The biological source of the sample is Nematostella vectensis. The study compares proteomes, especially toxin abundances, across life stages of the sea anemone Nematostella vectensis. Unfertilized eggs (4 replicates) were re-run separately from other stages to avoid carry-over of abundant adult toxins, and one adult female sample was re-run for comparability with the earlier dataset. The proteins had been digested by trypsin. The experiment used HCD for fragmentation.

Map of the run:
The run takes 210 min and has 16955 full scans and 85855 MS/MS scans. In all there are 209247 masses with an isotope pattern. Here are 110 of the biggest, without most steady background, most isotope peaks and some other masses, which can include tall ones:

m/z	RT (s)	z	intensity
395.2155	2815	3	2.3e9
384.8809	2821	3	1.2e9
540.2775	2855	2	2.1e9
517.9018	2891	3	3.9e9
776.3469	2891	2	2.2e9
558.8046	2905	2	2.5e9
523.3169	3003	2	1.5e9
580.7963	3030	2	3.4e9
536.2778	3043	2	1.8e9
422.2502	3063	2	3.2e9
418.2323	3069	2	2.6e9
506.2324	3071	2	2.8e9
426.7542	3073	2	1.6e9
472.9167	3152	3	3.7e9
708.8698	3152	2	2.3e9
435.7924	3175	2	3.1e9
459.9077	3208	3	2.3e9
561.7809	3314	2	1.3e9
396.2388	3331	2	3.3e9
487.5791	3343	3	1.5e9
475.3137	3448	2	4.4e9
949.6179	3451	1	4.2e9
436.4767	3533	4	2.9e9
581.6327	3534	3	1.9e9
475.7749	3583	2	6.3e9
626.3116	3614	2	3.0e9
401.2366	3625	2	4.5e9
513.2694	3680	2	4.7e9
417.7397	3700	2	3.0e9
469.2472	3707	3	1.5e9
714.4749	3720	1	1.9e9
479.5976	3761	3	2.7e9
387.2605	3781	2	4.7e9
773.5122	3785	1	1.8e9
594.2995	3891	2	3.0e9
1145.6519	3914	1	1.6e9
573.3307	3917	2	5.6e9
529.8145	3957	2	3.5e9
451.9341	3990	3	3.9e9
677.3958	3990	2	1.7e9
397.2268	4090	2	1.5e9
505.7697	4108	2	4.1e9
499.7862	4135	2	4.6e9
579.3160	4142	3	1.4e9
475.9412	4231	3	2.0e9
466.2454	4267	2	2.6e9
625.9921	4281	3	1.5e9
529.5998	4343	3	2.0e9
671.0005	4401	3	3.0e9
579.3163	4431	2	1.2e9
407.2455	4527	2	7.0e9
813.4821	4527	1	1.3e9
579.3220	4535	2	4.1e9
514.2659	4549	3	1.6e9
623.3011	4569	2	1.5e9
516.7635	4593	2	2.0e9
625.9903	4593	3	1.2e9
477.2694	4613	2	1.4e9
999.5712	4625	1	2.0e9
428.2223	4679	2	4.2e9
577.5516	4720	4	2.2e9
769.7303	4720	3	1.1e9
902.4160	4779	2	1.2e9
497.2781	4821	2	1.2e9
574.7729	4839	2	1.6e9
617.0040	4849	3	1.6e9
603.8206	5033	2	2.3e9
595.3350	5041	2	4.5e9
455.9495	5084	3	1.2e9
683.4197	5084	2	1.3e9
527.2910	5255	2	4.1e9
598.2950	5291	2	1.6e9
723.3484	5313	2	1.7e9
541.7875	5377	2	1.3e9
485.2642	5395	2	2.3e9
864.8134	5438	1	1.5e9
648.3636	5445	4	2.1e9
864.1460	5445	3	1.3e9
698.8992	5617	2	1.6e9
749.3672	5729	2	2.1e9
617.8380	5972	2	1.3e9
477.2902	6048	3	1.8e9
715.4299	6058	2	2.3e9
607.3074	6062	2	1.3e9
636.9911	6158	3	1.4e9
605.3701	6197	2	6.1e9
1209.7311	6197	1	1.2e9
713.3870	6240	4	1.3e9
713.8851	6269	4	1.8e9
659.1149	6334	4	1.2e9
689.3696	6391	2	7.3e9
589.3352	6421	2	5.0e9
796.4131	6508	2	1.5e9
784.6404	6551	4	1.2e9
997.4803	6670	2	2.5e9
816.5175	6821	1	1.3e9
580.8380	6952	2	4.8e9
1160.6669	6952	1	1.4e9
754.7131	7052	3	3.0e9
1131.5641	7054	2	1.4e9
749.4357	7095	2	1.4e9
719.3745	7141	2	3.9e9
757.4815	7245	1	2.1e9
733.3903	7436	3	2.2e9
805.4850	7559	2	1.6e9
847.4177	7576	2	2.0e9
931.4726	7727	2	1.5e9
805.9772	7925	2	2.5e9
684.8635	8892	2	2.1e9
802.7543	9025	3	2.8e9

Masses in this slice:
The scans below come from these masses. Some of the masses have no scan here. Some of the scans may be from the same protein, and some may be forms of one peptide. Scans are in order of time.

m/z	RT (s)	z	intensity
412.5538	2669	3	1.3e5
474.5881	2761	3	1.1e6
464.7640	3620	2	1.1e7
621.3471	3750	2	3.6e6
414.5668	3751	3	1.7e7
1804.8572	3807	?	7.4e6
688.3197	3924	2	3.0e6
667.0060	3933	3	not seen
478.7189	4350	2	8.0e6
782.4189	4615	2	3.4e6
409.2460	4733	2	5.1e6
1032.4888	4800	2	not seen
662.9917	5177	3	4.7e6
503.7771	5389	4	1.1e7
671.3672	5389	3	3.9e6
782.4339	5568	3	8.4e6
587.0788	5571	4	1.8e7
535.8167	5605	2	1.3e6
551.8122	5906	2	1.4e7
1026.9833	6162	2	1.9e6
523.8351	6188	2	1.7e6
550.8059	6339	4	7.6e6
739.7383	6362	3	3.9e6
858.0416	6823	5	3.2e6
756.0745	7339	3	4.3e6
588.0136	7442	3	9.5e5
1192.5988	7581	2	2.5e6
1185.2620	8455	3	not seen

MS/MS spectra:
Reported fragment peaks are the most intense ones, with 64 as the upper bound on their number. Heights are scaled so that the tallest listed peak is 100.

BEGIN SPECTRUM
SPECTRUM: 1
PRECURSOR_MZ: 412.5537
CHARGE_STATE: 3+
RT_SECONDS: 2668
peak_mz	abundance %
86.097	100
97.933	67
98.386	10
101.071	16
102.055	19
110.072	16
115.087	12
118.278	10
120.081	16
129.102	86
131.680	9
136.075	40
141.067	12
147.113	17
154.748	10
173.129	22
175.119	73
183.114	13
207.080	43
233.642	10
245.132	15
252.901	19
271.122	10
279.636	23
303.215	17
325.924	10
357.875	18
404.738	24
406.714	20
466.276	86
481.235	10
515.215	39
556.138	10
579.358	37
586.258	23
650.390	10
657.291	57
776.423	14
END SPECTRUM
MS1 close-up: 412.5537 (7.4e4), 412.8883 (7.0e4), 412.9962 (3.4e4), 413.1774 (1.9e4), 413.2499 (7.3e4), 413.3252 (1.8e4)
Top hit: GGREDAALYKR
P(correct): 99%
Other possibilities: -
Annotation: 86.097: imm(L/I) | 102.055: imm(E) | 136.075: imm(Y) | 175.119: y(1) | 233.642: y(3)^2+ | 303.215: y(2) | 466.276: y(3) | 515.215: b(5) | 579.358: y(4) | 586.258: b(6) | 650.390: y(5) | 657.291: b(7)

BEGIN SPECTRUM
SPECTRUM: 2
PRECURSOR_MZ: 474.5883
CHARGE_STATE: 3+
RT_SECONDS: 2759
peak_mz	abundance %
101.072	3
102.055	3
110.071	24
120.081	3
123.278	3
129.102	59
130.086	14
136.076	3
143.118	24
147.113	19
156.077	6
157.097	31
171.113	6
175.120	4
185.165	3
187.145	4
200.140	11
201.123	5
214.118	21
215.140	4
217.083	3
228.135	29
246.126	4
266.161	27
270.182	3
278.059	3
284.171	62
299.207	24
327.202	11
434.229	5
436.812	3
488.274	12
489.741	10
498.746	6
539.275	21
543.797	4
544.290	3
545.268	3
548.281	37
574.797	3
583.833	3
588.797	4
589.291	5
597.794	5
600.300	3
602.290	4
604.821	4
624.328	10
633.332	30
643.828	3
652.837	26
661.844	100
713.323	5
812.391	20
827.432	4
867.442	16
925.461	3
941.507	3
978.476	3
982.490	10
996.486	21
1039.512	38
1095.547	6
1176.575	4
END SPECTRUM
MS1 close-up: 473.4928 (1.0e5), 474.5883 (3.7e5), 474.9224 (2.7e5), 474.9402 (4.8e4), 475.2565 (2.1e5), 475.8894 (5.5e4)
Top hit: VGGIVETNRPDHK
P(correct): 99%
Other possibilities: -
Annotation: 102.055: imm(E) | 110.071: imm(H) | 129.102: a(2) | 130.086: y(1)-17 | 143.118: int. GI-28 | 147.113: y(1) | 157.097: b(2) | 171.113: int. GI | 214.118: b(3) | 228.135: int. GGI | 266.161: y(2)-18 | 270.182: int. GIV | 284.171: y(2) | 299.207: a(4) | 327.202: b(4) | 434.229: y(7)^2+ | 489.741: y(8)-18^2+ | 498.746: y(8)^2+ | 539.275: y(9)-18^2+ | 548.281: y(9)^2+ | 604.821: y(10)^2+ | 624.328: y(11)-18^2+ | 633.332: y(11)^2+ | 652.837: y(12)-18^2+ | 661.844: y(12)^2+ | 867.442: y(7) | 978.476: y(8)-18 | 996.486: y(8) | 1095.547: y(9)

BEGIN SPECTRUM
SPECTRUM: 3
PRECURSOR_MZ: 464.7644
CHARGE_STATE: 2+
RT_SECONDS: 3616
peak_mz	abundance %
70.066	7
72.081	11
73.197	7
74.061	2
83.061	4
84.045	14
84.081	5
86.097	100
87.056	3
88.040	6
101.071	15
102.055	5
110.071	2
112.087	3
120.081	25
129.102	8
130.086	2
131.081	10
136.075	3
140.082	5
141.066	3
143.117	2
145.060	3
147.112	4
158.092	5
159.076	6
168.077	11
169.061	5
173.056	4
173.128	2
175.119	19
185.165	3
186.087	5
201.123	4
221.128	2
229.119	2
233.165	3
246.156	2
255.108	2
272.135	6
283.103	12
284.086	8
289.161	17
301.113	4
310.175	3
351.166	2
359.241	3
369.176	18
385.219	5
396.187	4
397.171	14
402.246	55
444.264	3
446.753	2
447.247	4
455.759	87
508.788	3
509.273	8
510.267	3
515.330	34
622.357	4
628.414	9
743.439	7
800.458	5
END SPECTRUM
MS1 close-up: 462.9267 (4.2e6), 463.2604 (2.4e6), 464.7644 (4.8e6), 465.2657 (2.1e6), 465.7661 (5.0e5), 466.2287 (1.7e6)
Top hit: QGDLLLNR
P(correct): 99%
Other possibilities: -
Annotation: 84.045: imm(Q-17) | 86.097: imm(L/I) | 87.056: imm(N) | 88.040: imm(D) | 101.071: a(1) | 112.087: imm(R-17) | 145.060: int. GD-28 | 158.092: a(2) | 168.077: b(2)-18 | 169.061: b(2)-17 | 173.056: int. GD | 175.119: y(1) | 186.087: b(2) | 201.123: int. DL-28 | 229.119: int. DL | 272.135: y(2)-17 | 283.103: b(3)-18 | 284.086: b(3)-17 | 289.161: y(2) | 301.113: b(3) | 385.219: y(3)-17 | 396.187: b(4)-18 | 397.171: b(4)-17 | 402.246: y(3) | 455.759: parent-18^2+ | 509.273: b(5)-18 | 515.330: y(4) | 622.357: b(6)-18 | 628.414: y(5) | 743.439: y(6) | 800.458: y(7)

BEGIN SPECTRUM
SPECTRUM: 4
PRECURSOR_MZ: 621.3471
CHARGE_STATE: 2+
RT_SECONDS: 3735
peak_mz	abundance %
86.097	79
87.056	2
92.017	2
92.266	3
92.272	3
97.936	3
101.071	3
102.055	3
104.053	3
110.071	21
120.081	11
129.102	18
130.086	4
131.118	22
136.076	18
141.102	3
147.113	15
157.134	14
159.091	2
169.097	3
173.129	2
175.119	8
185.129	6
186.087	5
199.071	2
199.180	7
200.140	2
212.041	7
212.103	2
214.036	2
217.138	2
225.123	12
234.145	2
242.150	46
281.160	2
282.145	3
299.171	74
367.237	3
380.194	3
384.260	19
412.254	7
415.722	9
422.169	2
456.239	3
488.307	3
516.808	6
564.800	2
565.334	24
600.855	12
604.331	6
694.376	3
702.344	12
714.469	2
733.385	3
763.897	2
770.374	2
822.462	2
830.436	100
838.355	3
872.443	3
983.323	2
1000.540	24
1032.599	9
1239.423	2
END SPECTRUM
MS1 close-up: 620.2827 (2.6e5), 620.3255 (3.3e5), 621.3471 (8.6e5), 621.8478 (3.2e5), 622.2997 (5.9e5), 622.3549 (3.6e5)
Top hit: LQGLPAMRPMK
P(correct): 99%
Other possibilities: -
Annotation: 86.097: imm(L/I) | 101.071: imm(Q) | 104.053: imm(M) | 129.102: y(1)-18 | 130.086: y(1)-17 | 141.102: int. PA-28 | 147.113: y(1) | 169.097: int. PA | 186.087: int. QG | 225.123: b(2)-17 | 242.150: b(2) | 281.160: b(3)-18 | 282.145: b(3)-17 | 299.171: b(3) | 384.260: a(4) | 412.254: b(4) | 415.722: y(7)^2+ | 456.239: int. PAMR | 564.800: y(10)^2+ | 733.385: y(6) | 830.436: y(7) | 1000.540: y(9)

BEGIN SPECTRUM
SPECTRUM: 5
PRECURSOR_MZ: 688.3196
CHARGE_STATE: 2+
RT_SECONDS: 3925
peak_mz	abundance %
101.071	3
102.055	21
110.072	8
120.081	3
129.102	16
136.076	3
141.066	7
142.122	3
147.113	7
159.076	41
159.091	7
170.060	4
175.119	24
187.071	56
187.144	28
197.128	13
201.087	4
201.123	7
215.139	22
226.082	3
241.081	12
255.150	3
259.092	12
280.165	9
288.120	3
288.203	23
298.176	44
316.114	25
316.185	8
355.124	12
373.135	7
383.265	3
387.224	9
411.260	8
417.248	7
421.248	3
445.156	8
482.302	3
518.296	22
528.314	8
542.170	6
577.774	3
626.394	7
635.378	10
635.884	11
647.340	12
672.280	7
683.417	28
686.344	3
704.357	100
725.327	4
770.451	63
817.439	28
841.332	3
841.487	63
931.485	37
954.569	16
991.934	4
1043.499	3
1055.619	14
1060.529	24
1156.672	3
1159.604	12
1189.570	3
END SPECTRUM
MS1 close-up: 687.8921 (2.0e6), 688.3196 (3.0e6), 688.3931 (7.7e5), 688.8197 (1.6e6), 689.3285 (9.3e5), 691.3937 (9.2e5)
Top hit: DAEENLGETEIR
P(correct): 99%
Other possibilities: -
Annotation: 102.055: imm(E) | 159.076: a(2) | 175.119: y(1) | 187.071: b(2) | 201.087: int. AE | 241.081: int. EE-18 | 259.092: int. EE | 288.120: a(3) | 288.203: y(2) | 316.114: b(3) | 355.124: int. EEN-18 | 373.135: int. EEN | 417.248: y(3) | 445.156: b(4) | 518.296: y(4) | 542.170: b(5)-17 | 647.340: y(5) | 672.280: b(6) | 686.344: y(6)-18 | 704.357: y(6) | 817.439: y(7) | 931.485: y(8) | 1043.499: y(9)-17 | 1060.529: y(9) | 1189.570: y(10)

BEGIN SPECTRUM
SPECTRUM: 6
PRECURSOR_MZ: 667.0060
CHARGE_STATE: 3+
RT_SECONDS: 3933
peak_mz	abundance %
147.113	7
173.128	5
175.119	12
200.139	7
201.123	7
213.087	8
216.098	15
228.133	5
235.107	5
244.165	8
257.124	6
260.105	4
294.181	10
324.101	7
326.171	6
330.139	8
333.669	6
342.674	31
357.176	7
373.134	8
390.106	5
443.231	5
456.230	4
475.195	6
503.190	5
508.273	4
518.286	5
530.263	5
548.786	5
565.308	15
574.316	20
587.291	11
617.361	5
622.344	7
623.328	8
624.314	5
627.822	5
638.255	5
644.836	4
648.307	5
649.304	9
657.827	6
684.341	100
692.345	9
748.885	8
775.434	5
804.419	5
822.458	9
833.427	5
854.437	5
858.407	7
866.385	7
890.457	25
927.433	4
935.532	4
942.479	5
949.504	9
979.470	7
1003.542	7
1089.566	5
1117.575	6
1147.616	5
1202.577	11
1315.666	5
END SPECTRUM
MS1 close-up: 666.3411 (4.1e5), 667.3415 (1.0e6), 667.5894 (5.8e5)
Top hit: KMAQDQGVSLSGIPGSGPGGR
P(correct): 90%
Other possibilities: -
Annotation: 175.119: y(1) | 257.124: y(6)-17^2+ | 333.669: y(8)-18^2+ | 342.674: y(8)^2+ | 443.231: y(5) | 530.263: y(6) | 587.291: y(7) | 684.341: y(8) | 854.437: y(10) | 858.407: b(8) | 927.433: b(9)-18 | 1202.577: b(12) | 1315.666: b(13)

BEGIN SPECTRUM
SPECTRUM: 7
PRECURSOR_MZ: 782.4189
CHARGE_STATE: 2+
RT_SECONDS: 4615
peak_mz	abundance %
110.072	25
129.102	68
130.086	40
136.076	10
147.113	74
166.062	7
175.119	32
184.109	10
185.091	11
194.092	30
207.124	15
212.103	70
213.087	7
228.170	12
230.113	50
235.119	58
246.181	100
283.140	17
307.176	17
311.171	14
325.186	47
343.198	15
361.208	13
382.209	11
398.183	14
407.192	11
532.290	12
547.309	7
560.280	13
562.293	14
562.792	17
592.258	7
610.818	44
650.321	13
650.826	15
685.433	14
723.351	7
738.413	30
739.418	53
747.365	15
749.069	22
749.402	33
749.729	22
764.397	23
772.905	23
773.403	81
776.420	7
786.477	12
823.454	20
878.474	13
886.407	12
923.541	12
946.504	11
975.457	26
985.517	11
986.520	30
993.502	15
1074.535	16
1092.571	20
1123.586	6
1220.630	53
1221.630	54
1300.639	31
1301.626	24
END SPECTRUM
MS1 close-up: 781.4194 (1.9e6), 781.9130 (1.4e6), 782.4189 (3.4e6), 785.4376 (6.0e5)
Top hit: QTIPHYYLSVDVK picked at isotope +1
P(correct): 99%
Other possibilities: -
Annotation: 110.072: imm(H) | 129.102: y(1)-18 | 130.086: y(1)-17 | 136.076: imm(Y) | 147.113: y(1) | 207.124: int. PH-28 | 212.103: b(2)-18 | 213.087: b(2)-17 | 228.170: y(2)-18 | 230.113: b(2) | 235.119: int. PH | 246.181: y(2) | 325.186: b(3)-18 | 343.198: b(3) | 361.208: y(3) | 398.183: int. PHY | 547.309: y(5) | 560.280: b(5)-17 | 562.293: y(9)^2+ | 562.792: y(9)^2+ 13C | 610.818: y(10)^2+ | 650.321: b(11)-18^2+ | 650.826: b(11)-18^2+ 13C | 723.351: b(6)-17 | 772.905: parent-18^2+ | 773.403: parent-17^2+ | 823.454: y(7) | 886.407: b(7)-17 | 986.520: y(8) | 1123.586: y(9) | 1220.630: y(10) | 1221.630: y(10) 13C

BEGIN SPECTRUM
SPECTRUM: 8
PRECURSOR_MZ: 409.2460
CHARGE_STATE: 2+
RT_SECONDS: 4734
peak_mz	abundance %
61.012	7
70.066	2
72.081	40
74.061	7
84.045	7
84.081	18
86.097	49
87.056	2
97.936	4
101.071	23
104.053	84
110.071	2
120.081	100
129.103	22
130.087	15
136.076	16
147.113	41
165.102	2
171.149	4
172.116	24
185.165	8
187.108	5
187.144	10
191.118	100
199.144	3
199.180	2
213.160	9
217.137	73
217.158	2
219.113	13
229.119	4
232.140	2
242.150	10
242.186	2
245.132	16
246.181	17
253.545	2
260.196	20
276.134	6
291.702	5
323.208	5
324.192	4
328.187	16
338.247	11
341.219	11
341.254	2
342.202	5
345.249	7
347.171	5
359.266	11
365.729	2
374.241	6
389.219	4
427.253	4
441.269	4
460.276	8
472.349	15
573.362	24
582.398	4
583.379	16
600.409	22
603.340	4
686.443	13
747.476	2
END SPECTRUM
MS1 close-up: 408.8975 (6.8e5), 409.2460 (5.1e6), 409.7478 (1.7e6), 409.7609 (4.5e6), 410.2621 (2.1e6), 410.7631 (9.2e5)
Top hit: MLLDVVK
P(correct): 99%
Other possibilities: -
Annotation: 72.081: imm(V) | 84.081: imm(K-17) | 86.097: imm(L/I) | 104.053: imm(M) | 129.103: y(1)-18 | 130.087: y(1)-17 | 147.113: y(1) | 217.137: a(2) | 245.132: b(2) | 246.181: y(2) | 328.187: int. LDV | 342.202: int. LLD | 345.249: y(3) | 427.253: int. LDVV | 441.269: int. LLDV | 460.276: y(4) | 573.362: y(5) | 686.443: y(6)
Probably mixed in: AFQLVLK, 2+, precursor 409.76. Ions: 219.113: b(2) | 260.196: y(2) | 347.171: b(3) | 359.266: y(3) | 472.349: y(4) | 600.409: y(5) | 747.476: y(6)

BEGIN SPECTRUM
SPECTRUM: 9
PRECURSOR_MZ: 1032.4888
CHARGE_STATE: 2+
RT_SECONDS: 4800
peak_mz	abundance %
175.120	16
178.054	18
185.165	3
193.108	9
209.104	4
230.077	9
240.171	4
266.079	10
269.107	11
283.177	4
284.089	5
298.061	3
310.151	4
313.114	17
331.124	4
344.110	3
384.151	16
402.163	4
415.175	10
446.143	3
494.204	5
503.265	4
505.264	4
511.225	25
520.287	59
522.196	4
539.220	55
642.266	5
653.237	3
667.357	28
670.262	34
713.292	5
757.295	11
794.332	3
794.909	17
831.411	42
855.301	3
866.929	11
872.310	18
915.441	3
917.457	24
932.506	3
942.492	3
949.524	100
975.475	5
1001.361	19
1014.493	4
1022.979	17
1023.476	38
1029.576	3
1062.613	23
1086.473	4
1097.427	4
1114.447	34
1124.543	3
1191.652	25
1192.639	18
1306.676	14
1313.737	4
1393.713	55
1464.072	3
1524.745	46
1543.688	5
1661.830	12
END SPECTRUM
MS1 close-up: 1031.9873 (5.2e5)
Top hit: NDTAHMSDELPGKFPFTR picked at isotope +1
P(correct): 99%
Other possibilities: -
Annotation: 175.120: y(1) | 209.104: int. AH | 230.077: b(2) | 269.107: int. HM | 283.177: int. PGK | 310.151: int. TAH | 313.114: b(3)-18 | 331.124: b(3) | 384.151: b(4)-18 | 402.163: b(4) | 503.265: y(4)-17 | 511.225: a(5) | 520.287: y(4) | 522.196: b(5)-17 | 539.220: b(5) | 642.266: a(6) | 653.237: b(6)-17 | 667.357: y(5) | 670.262: b(6) | 757.295: b(7) | 831.411: y(14)^2+ | 855.301: b(8)-17 | 866.929: y(15)^2+ | 872.310: b(8) | 917.457: y(16)^2+ | 932.506: y(8)-17 | 949.524: y(8) | 1001.361: b(9) | 1022.979: parent-18^2+ | 1023.476: parent-17^2+ | 1062.613: y(9) | 1097.427: b(10)-17 | 1114.447: b(10) | 1191.652: y(10) | 1306.676: y(11) | 1393.713: y(12) | 1524.745: y(13) | 1543.688: b(14) | 1661.830: y(14)

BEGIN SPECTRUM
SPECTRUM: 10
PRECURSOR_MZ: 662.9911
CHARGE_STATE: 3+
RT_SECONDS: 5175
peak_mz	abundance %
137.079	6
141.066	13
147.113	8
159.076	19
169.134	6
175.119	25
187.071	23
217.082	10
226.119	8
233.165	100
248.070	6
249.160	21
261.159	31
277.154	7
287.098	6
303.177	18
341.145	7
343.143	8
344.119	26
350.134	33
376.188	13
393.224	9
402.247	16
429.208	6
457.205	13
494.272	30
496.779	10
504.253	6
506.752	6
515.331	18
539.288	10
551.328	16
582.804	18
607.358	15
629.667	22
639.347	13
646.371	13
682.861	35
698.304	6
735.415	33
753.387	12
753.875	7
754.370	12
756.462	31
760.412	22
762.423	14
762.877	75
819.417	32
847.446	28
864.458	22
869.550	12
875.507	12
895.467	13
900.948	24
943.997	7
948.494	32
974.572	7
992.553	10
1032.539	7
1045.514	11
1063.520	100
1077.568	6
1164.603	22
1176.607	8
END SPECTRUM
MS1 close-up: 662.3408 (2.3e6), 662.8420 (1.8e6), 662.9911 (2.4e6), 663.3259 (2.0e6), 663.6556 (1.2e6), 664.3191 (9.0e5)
Top hit: GEYLC(+57.02)SIGDKEGAITAFR
P(correct): 99%
Other possibilities: -
Annotation: 159.076: a(2) | 175.119: y(1) | 187.071: b(2) | 248.070: int. C(+57.02)S | 249.160: int. YL-28 | 277.154: int. YL | 350.134: b(3) | 393.224: y(3) | 494.272: y(4) | 496.779: y(9)^2+ | 582.804: y(11)^2+ | 607.358: y(5) | 639.347: y(12)^2+ | 682.861: y(13)^2+ | 735.415: y(7) | 753.875: y(14)-18^2+ | 754.370: y(14)-17^2+ | 762.877: y(14)^2+ | 819.417: y(15)^2+ | 864.458: y(8) | 900.948: y(16)^2+ | 992.553: y(9) | 1164.603: y(11)

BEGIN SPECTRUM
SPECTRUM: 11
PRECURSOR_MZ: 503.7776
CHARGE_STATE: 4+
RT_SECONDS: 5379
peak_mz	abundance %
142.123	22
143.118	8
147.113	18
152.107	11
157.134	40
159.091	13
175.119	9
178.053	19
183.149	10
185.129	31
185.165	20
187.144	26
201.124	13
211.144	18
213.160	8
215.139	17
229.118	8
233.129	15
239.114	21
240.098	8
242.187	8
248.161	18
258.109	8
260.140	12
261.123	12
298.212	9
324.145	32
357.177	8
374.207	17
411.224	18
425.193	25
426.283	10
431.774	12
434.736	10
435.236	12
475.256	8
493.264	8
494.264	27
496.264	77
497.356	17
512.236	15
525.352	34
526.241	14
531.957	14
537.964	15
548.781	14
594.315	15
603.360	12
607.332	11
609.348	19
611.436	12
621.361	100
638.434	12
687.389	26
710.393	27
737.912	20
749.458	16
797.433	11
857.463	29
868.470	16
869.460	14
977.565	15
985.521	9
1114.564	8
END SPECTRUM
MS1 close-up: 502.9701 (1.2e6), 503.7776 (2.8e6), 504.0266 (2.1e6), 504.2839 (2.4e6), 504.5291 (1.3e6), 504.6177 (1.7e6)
Top hit: LTWHTPEGIDIKPLYTK
P(correct): 99%
Other possibilities: -
Annotation: 147.113: y(1) | 159.091: imm(W) | 187.144: a(2) | 215.139: b(2) | 248.161: y(2) | 374.207: int. PLY | 411.224: y(3) | 425.193: int. TWH | 431.774: y(7)^2+ | 475.256: int. PLYT | 512.236: int. PEGID | 526.241: int. TWHT | 537.964: y(14)^3+ | 621.361: y(5) | 687.389: y(12)^2+ | 737.912: y(13)^2+ | 749.458: y(6) | 797.433: y(14)-18^2+ | 977.565: y(8)
Probably mixed in: ALLVEQFTLPHSR, 3+, precursor 504.28. Ions: 175.119: y(1) | 185.129: b(2) | 298.212: b(3) | 496.264: y(4) | 609.348: y(5) | 710.393: y(6) | 857.463: y(7) | 985.521: y(8) | 1114.564: y(9)

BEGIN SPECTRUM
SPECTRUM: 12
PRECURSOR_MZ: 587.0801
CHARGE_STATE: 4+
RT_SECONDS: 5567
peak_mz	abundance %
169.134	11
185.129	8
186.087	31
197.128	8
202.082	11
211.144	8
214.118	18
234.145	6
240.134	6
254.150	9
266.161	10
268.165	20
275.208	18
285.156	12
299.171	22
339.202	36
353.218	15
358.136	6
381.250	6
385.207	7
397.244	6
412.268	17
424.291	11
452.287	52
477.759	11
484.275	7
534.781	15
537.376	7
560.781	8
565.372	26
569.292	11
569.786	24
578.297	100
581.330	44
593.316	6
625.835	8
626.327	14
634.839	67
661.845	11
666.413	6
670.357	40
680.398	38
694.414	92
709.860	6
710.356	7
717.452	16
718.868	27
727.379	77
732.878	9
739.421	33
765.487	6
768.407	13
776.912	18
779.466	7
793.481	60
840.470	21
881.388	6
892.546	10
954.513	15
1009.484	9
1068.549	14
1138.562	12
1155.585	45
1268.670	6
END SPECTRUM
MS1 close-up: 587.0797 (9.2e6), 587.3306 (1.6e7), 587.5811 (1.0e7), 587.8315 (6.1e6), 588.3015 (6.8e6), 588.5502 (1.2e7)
Top hit: IPVAAIEVVNAISNNTGGNVHKK
P(correct): 99%
Other possibilities: -
Annotation: 169.134: int. PV-28 | 185.129: int. AI | 186.087: int. NA | 197.128: int. PV | 202.082: int. SN | 211.144: b(2) | 214.118: int. VN | 266.161: int. HK | 268.165: int. PVA | 275.208: y(2) | 285.156: int. VNA | 299.171: int. NAI | 339.202: int. PVAA | 381.250: b(4) | 385.207: int. AAIE | 412.268: y(3) | 424.291: a(5) | 452.287: b(5) | 477.759: y(9)^2+ | 534.781: y(10)^2+ | 537.376: a(6) | 565.372: b(6) | 569.292: y(11)-18^2+ | 569.786: y(11)-17^2+ | 578.297: y(11)^2+ | 581.330: int. PVAAIE | 625.835: y(12)-18^2+ | 626.327: y(12)-17^2+ | 634.839: y(12)^2+ | 661.845: y(13)-17^2+ | 670.357: y(13)^2+ | 694.414: b(7) | 718.868: y(14)-17^2+ | 727.379: y(14)^2+ | 739.421: y(7) | 765.487: a(8) | 768.407: y(15)-17^2+ | 776.912: y(15)^2+ | 793.481: b(8) | 840.470: y(8) | 892.546: b(9) | 954.513: y(9) | 1068.549: y(10) | 1138.562: y(11)-17 | 1155.585: y(11) | 1268.670: y(12)

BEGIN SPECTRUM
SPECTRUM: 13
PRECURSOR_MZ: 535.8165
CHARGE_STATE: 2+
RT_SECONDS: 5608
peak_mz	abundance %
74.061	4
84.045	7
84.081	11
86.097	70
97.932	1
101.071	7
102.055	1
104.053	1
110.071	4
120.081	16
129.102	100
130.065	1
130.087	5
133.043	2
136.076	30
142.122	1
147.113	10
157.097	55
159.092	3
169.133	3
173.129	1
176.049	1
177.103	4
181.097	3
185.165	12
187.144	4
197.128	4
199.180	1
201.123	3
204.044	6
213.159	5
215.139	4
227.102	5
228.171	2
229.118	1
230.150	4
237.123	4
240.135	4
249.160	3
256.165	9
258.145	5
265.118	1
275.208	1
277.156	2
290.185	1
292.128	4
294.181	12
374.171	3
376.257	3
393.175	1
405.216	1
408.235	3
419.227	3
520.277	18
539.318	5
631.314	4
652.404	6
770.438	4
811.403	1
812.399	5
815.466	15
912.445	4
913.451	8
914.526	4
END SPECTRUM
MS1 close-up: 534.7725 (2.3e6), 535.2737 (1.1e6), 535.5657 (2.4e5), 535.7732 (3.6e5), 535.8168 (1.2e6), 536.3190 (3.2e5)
Top hit: (+43.01)-LVYLYTKK
P(correct): 90%
Other possibilities: -
Annotation: 74.061: imm(T) | 84.081: imm(K-17) | 86.097: imm(L/I) | 129.102: a(1) | 130.087: y(1)-17 | 136.076: imm(Y) | 147.113: y(1) | 157.097: b(1) | 228.171: a(2) | 230.150: int. TK | 237.123: int. YT-28 | 249.160: int. YL-28 | 256.165: b(2) | 265.118: int. YT | 275.208: y(2) | 277.156: int. YL | 376.257: y(3) | 408.235: y(6)^2+ | 419.227: b(3) | 539.318: y(4) | 652.404: y(5) | 815.466: y(6) | 914.526: y(7)

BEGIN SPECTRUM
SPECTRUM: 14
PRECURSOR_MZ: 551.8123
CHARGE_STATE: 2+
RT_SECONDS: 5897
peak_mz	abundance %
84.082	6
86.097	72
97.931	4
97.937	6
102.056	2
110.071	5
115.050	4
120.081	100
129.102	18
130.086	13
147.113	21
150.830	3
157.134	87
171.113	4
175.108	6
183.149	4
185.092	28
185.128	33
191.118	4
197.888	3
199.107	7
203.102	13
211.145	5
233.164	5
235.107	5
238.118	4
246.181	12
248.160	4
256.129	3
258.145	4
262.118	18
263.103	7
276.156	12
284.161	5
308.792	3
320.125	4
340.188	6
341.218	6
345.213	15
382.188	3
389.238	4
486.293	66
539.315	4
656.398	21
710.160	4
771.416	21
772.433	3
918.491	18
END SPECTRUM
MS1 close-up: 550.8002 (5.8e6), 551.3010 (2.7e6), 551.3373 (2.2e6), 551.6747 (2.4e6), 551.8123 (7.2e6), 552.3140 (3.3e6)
Top hit: ALFDGIPLEK
P(correct): 99%
Other possibilities: -
Annotation: 84.082: imm(K-17) | 86.097: imm(L/I) | 102.056: imm(E) | 120.081: imm(F) | 129.102: y(1)-18 | 130.086: y(1)-17 | 147.113: y(1) | 157.134: a(2) | 171.113: int. GI | 183.149: int. IP-28 | 185.128: b(2) | 211.145: int. IP | 235.107: int. FD-28 | 258.145: y(2)-18 | 263.103: int. FD | 276.156: y(2) | 320.125: int. FDG | 340.188: int. PLE | 389.238: y(3) | 486.293: y(4) | 656.398: y(6) | 771.416: y(7) | 918.491: y(8)

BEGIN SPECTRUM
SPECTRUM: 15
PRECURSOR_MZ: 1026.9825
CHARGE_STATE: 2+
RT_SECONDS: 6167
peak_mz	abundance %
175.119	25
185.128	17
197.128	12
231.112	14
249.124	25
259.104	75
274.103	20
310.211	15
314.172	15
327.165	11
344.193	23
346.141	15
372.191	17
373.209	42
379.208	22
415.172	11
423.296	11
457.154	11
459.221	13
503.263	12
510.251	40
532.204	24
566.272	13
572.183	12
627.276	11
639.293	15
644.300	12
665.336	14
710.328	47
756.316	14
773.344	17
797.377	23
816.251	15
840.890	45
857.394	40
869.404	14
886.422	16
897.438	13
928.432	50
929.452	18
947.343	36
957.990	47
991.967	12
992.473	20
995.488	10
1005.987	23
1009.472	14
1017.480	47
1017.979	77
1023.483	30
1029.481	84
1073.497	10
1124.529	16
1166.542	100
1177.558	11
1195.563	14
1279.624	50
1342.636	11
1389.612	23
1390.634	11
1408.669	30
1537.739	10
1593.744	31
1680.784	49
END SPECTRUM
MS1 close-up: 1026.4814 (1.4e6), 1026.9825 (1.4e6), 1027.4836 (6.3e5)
Top hit: SGNISGQELHTAFAEMGFR picked at isotope +1
P(correct): 99%
Other possibilities: -
Annotation: 175.119: y(1) | 231.112: a(3) | 259.104: b(3) | 344.193: a(4) | 372.191: b(4) | 379.208: y(3) | 459.221: b(5) | 510.251: y(4) | 627.276: b(7)-17 | 639.293: y(5) | 644.300: b(7) | 710.328: y(6) | 756.316: b(8)-17 | 773.344: b(8) | 797.377: y(14)^2+ | 840.890: y(15)^2+ | 857.394: y(7) | 869.404: b(9)-17 | 886.422: b(9) | 897.438: y(16)^2+ | 928.432: y(8) | 995.488: a(10) | 1017.480: parent-18^2+ | 1017.979: parent-17^2+ | 1023.483: b(10) | 1029.481: y(9) | 1124.529: b(11) | 1166.542: y(10) | 1177.558: b(12)-18 | 1195.563: b(12) | 1279.624: y(11) | 1342.636: b(13) | 1408.669: y(12) | 1593.744: y(14) | 1680.784: y(15)

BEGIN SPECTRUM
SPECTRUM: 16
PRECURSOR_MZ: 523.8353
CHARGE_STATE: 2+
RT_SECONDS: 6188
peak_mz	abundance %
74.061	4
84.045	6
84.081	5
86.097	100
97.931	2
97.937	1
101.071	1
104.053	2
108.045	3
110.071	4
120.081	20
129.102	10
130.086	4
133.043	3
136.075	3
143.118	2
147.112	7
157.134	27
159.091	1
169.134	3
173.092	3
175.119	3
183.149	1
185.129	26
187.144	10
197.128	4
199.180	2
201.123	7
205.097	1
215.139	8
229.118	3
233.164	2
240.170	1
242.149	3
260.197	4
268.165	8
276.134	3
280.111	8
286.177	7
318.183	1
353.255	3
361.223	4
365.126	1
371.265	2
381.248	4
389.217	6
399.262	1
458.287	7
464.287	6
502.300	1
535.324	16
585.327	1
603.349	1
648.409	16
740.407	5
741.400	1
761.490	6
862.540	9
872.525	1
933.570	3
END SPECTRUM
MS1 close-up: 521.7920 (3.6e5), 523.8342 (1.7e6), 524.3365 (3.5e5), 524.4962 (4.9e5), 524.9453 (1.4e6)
Top hit: IATLIAGFIK
P(correct): 99%
Other possibilities: -
Annotation: 74.061: imm(T) | 84.081: imm(K-17) | 86.097: imm(L/I) | 120.081: imm(F) | 129.102: y(1)-18 | 130.086: y(1)-17 | 147.112: y(1) | 157.134: a(2) | 173.092: int. AT | 185.129: b(2) | 187.144: int. TL-28 | 197.128: int. TL-18 | 205.097: int. GF | 215.139: int. TL | 242.149: int. IAG | 260.197: y(2) | 268.165: y(5)^2+ | 276.134: int. AGF | 286.177: b(3) | 318.183: int. GFI | 371.265: a(4) | 381.248: y(7)^2+ | 389.217: int. IAGF | 399.262: b(4) | 458.287: y(9)-18^2+ | 464.287: y(4) | 535.324: y(5) | 648.409: y(6) | 761.490: y(7) | 862.540: y(8) | 933.570: y(9)

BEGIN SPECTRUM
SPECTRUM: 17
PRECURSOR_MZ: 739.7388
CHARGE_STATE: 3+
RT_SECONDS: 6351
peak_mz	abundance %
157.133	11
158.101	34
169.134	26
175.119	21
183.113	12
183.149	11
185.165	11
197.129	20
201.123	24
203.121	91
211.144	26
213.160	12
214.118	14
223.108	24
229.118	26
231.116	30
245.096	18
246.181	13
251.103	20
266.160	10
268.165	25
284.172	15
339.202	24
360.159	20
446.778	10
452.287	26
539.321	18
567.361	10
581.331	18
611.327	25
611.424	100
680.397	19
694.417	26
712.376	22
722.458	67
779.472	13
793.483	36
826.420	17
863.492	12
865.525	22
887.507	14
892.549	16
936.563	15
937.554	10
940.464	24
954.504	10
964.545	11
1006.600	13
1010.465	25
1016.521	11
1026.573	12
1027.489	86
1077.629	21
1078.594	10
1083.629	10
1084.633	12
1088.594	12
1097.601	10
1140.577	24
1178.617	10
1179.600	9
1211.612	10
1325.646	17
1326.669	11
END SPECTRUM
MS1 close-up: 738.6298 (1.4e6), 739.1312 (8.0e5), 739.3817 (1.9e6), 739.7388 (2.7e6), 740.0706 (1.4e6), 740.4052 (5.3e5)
Against scan 12, the neutral mass is about 128.10 Da lighter. Recurring here: that scan's b(2), b(5), b(7), b(8) and b(9). Moved by the same mass: scan 12's y(3) to 284.172 (y(2) here), y(7) to 611.327 (y(6) here), y(8) to 712.376 (y(7) here), y(9) to 826.420 (y(8) here), y(10) to 940.464 (y(9) here).
Top hit: IPVAAIEVVNAISNNTGGNVHK
P(correct): 98%
Other possibilities: -
Annotation: 183.149: a(2) | 211.144: b(2) | 266.160: y(2)-18 | 268.165: int. PVA | 284.172: y(2) | 339.202: int. PVAA | 452.287: b(5) | 581.331: int. PVAAIE | 611.327: y(6) | 694.417: b(7) | 712.376: y(7) | 793.483: b(8) | 826.420: y(8) | 892.549: b(9) | 940.464: y(9) | 954.504: y(19)^2+ | 1006.600: b(10) | 1010.465: y(10)-17 | 1027.489: y(10) | 1077.629: b(11) | 1140.577: y(11) | 1211.612: y(12) | 1325.646: y(13)

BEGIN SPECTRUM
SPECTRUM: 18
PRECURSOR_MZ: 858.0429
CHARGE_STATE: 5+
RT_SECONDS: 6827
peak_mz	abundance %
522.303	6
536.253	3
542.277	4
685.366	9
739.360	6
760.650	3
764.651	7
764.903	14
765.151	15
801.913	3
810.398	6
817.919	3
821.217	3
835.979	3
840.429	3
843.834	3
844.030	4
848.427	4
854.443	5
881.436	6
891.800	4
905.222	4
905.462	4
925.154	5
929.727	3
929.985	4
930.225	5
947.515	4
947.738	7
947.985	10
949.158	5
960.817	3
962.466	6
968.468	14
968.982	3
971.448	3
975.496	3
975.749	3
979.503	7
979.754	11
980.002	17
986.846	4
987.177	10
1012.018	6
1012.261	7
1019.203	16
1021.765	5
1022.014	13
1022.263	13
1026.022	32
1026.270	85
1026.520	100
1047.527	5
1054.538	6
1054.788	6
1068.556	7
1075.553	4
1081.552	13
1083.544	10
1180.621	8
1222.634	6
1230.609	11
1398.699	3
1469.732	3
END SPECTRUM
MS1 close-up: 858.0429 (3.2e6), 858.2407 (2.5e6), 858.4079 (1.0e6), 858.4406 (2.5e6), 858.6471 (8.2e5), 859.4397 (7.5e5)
Top hit: ALGEQAVREEFPNATILRPGTVFGHEDKFLNYYAYLR picked at isotope +1
P(correct): 85%
Other possibilities: something else - 15%
Annotation: 522.303: y(4) | 542.277: b(10)^2+ | 685.366: y(5) | 848.427: y(6) | 854.443: parent-17^5+ | 925.154: y(23)^3+ | 962.466: y(7) | 968.468: y(15)^2+ | 986.846: y(25)^3+ | 987.177: y(25)^3+ 13C | 1019.203: y(26)^3+ | 1075.553: y(8) | 1083.544: b(10) | 1222.634: y(9) | 1230.609: b(11)

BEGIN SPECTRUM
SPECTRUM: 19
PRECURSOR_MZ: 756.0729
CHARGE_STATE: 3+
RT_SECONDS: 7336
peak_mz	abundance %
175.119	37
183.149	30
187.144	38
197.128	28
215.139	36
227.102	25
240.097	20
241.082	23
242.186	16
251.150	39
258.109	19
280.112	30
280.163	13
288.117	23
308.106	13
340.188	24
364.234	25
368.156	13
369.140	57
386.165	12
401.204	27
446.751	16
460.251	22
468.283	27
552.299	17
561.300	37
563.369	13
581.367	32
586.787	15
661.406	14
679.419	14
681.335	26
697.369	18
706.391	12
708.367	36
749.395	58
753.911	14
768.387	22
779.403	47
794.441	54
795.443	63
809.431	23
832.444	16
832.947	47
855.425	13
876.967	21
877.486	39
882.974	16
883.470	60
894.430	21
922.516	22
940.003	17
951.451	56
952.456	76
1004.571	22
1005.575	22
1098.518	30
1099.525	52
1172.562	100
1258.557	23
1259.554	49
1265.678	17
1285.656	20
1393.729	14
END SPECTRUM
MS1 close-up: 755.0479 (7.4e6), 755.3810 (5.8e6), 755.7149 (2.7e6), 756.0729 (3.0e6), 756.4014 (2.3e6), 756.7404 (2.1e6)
Top hit: QEQLTGTIQN(+0.98)DILKEFMVR picked at isotope +2
P(correct): 55%
Other possibilities: QEQLTGTIQ(+0.98)NDILKEFMVR picked at isotope +2 - 25%; QEQLTGTIQNDILKEFMVR picked at isotope +3 - 5%
The extra dalton could be deamidation or an isotope peak.
Annotation, taking the likeliest candidate: 175.119: y(1) | 240.097: b(2)-18 | 241.082: b(2)-17 | 258.109: b(2) | 368.156: b(3)-18 | 369.140: b(3)-17 | 386.165: b(3) | 552.299: y(4) | 681.335: y(5) | 697.369: y(11)^2+ | 749.395: parent-18^3+ | 753.911: y(12)^2+ | 809.431: y(6) | 832.947: y(14)^2+ | 883.470: y(15)^2+ | 922.516: y(7) | 940.003: y(16)^2+ | 1265.678: y(10) | 1393.729: y(11)

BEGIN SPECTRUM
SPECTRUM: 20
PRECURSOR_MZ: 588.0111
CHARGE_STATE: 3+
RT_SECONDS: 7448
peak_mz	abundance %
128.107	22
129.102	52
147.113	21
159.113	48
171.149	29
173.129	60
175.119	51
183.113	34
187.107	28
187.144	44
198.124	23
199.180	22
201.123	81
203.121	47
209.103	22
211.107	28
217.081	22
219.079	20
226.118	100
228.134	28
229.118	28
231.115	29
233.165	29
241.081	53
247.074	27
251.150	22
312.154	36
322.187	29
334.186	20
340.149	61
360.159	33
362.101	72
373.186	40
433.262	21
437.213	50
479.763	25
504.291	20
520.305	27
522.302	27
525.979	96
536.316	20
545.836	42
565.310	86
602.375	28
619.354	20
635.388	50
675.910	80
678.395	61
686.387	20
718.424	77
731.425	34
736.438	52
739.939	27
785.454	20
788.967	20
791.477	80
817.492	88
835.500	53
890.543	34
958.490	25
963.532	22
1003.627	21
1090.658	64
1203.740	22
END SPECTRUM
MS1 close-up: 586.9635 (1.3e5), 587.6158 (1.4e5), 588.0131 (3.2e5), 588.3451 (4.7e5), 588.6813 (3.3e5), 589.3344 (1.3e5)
Top hit: VSPQFISLVLIKFDR
P(correct): 99%
Other possibilities: -
Annotation: 159.113: a(2) | 175.119: y(1) | 187.107: b(2) | 373.186: int. PQF | 437.213: y(3) | 525.979: y(13)^3+ | 545.836: y(9)^2+ | 565.310: y(4) | 602.375: y(10)^2+ | 675.910: y(11)^2+ | 678.395: y(5) | 686.387: int. PQFISL | 731.425: y(12)-17^2+ | 739.939: y(12)^2+ | 785.454: b(14)-18^2+ | 791.477: y(6) | 890.543: y(7) | 1003.627: y(8) | 1090.658: y(9) | 1203.740: y(10)

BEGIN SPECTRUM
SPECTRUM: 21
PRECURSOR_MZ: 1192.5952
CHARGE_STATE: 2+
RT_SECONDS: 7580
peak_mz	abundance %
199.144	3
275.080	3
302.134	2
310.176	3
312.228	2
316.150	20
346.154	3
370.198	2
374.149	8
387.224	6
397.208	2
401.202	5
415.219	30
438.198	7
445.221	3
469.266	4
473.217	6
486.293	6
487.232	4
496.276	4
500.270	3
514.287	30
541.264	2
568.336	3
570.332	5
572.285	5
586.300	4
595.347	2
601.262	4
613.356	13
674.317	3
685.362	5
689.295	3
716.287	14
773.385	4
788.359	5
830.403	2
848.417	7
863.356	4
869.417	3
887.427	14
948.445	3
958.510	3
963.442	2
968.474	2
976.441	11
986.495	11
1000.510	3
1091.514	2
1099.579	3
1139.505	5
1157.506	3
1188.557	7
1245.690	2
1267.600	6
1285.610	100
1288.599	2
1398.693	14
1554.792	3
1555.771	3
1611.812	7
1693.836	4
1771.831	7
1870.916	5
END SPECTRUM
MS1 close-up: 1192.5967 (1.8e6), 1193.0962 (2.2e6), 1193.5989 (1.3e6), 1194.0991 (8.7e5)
Top hit: SDIVVVC(+57.02)GGVIPPQDYDFLYK
P(correct): 99%
Other possibilities: -
Annotation: 199.144: int. VV | 275.080: int. C(+57.02)GG | 310.176: y(2) | 312.228: int. IVV | 316.150: b(3) | 374.149: int. VC(+57.02)GG | 387.224: a(4) | 397.208: b(4)-18 | 415.219: b(4) | 438.198: int. PPQD | 486.293: a(5) | 496.276: b(5)-18 | 514.287: b(5) | 570.332: y(4) | 595.347: b(6)-18 | 601.262: int. PPQDY | 613.356: b(6) | 685.362: y(5) | 716.287: int. PPQDYD | 773.385: b(7) | 830.403: b(8) | 848.417: y(6) | 869.417: b(9)-18 | 887.427: b(9) | 963.442: y(7) | 968.474: b(10)-18 | 986.495: b(10) | 1091.514: y(8) | 1099.579: b(11) | 1188.557: y(9) | 1267.600: y(10)-18 | 1285.610: y(10) | 1398.693: y(11) | 1554.792: y(13) | 1611.812: y(14) | 1771.831: y(15) | 1870.916: y(16)

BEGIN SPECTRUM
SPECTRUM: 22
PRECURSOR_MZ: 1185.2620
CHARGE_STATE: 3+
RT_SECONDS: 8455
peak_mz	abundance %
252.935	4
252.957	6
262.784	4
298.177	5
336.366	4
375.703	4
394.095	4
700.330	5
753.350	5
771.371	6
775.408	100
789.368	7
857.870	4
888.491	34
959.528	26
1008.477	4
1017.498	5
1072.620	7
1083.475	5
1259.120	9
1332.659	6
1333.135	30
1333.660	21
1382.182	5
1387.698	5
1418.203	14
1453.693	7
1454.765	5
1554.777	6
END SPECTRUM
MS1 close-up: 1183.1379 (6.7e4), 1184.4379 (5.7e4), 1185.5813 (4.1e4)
Top hit: TTIEAMAAVFGGTQSLHTNSFDEALALPTPFSAR picked at isotope +2
P(correct): 55%
Other possibilities: something else - 45%
Annotation: 298.177: b(3)-18 | 700.330: b(7)-18 | 771.371: b(8)-18 | 775.408: y(7) | 789.368: b(8) | 888.491: y(8) | 959.528: y(9) | 1017.498: b(10)-18 | 1072.620: y(10) | 1259.120: y(24)^2+ | 1382.182: y(26)^2+ | 1387.698: y(13)

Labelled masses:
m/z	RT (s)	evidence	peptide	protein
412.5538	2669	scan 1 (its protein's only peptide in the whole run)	GGREDAALYKR	v1g160099 (rests on one peptide)
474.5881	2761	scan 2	VGGIVETNRPDHK	26S proteasome non-ATPase regulatory subunit 6 (A7SZN8)
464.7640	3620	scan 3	QGDLLLNR	26S proteasome non-ATPase regulatory subunit 6 (A7SZN8)
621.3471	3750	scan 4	LQGLPAMRPMK	Large ribosomal subunit protein eL34 (A7SCX9)
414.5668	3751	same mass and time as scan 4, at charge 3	LQGLPAMRPMK	Large ribosomal subunit protein eL34 (A7SCX9)
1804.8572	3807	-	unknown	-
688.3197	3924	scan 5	DAEENLGETEIR	26S proteasome non-ATPase regulatory subunit 6 (A7SZN8)
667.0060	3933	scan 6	KMAQDQGVSLSGIPGSGPGGR	Acetyltransferase component of pyruvate dehydrogenase complex (A7SQK2)
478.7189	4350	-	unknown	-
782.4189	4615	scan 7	QTIPHYYLSVDVK picked at isotope +1	Acetyltransferase component of pyruvate dehydrogenase complex (A7SQK2)
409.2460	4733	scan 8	MLLDVVK	26S proteasome non-ATPase regulatory subunit 6 (A7SZN8)
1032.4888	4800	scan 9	NDTAHMSDELPGKFPFTR picked at isotope +1	methylmalonyl-CoA mutase (A7RHJ6)
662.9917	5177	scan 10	GEYLC(+57.02)SIGDKEGAITAFR	26S proteasome non-ATPase regulatory subunit 6 (A7SZN8)
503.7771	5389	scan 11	LTWHTPEGIDIKPLYTK	methylmalonyl-CoA mutase (A7RHJ6)
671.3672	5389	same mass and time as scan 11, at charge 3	LTWHTPEGIDIKPLYTK	methylmalonyl-CoA mutase (A7RHJ6)
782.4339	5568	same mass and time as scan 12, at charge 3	IPVAAIEVVNAISNNTGGNVHKK	methylmalonyl-CoA mutase (A7RHJ6)
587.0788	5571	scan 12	IPVAAIEVVNAISNNTGGNVHKK	methylmalonyl-CoA mutase (A7RHJ6)
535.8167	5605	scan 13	(+43.01)-LVYLYTKK	Large ribosomal subunit protein eL34 (A7SCX9)
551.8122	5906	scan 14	ALFDGIPLEK	methylmalonyl-CoA mutase (A7RHJ6)
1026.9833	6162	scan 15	SGNISGQELHTAFAEMGFR picked at isotope +1	EF-hand domain-containing protein (A7S0B4)
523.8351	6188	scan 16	IATLIAGFIK	Phosphoacetylglucosamine mutase (A7S2H7)
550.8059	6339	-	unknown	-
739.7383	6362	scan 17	IPVAAIEVVNAISNNTGGNVHK	methylmalonyl-CoA mutase (A7RHJ6)
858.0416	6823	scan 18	ALGEQAVREEFPNATILRPGTVFGHEDKFLNYYAYLR picked at isotope +1	NADH dehydrogenase [ubiquinone] 1 alpha subcomplex subunit 9, mitochondrial (A7SNV3)
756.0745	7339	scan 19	QEQLTGTIQN(+0.98)DILKEFMVR picked at isotope +2 (uncertain)	methylmalonyl-CoA mutase (A7RHJ6)
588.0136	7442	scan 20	VSPQFISLVLIKFDR	EF-hand domain-containing protein (A7S0B4)
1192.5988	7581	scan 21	SDIVVVC(+57.02)GGVIPPQDYDFLYK	methylmalonyl-CoA mutase (A7RHJ6)
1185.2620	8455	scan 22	TTIEAMAAVFGGTQSLHTNSFDEALALPTPFSAR picked at isotope +2 (uncertain)	methylmalonyl-CoA mutase (A7RHJ6), if the peptide is right

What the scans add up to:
- Scans 2, 3, 5, 8 and 10: 5 peptides of 26S proteasome non-ATPase regulatory subunit 6 (NEMVEDRAFT_v1g195005, A7SZN8). These scans cover residues 40-46, 90-101, 108-125, 350-362 and 372-379 of its 389 residues.
- Scans 4 and 13: 2 peptides of Large ribosomal subunit protein eL34 (NEMVEDRAFT_v1g237122, A7SCX9). These scans cover residues 30-37 and 51-61 of its 114 residues.
- Scans 6 and 7: 2 peptides of Acetyltransferase component of pyruvate dehydrogenase complex (NEMVEDRAFT_v1g227398, A7SQK2). These scans cover residues 137-157 and 209-221 of its 416 residues.
- Scans 9, 11, 12, 14, 17, 19 and 21: 7 peptides of methylmalonyl-CoA mutase (NEMVEDRAFT_v1g238314, A7RHJ6). These scans cover residues 54-88, 167-176, 205-223, 742-762 and 775-797 of its 800 residues. Scan 22 may belong here too.
- Scans 15 and 20: 2 peptides of EF-hand domain-containing protein (NEMVEDRAFT_v1g99837, A7S0B4). These scans cover residues 82-115 of its 167 residues.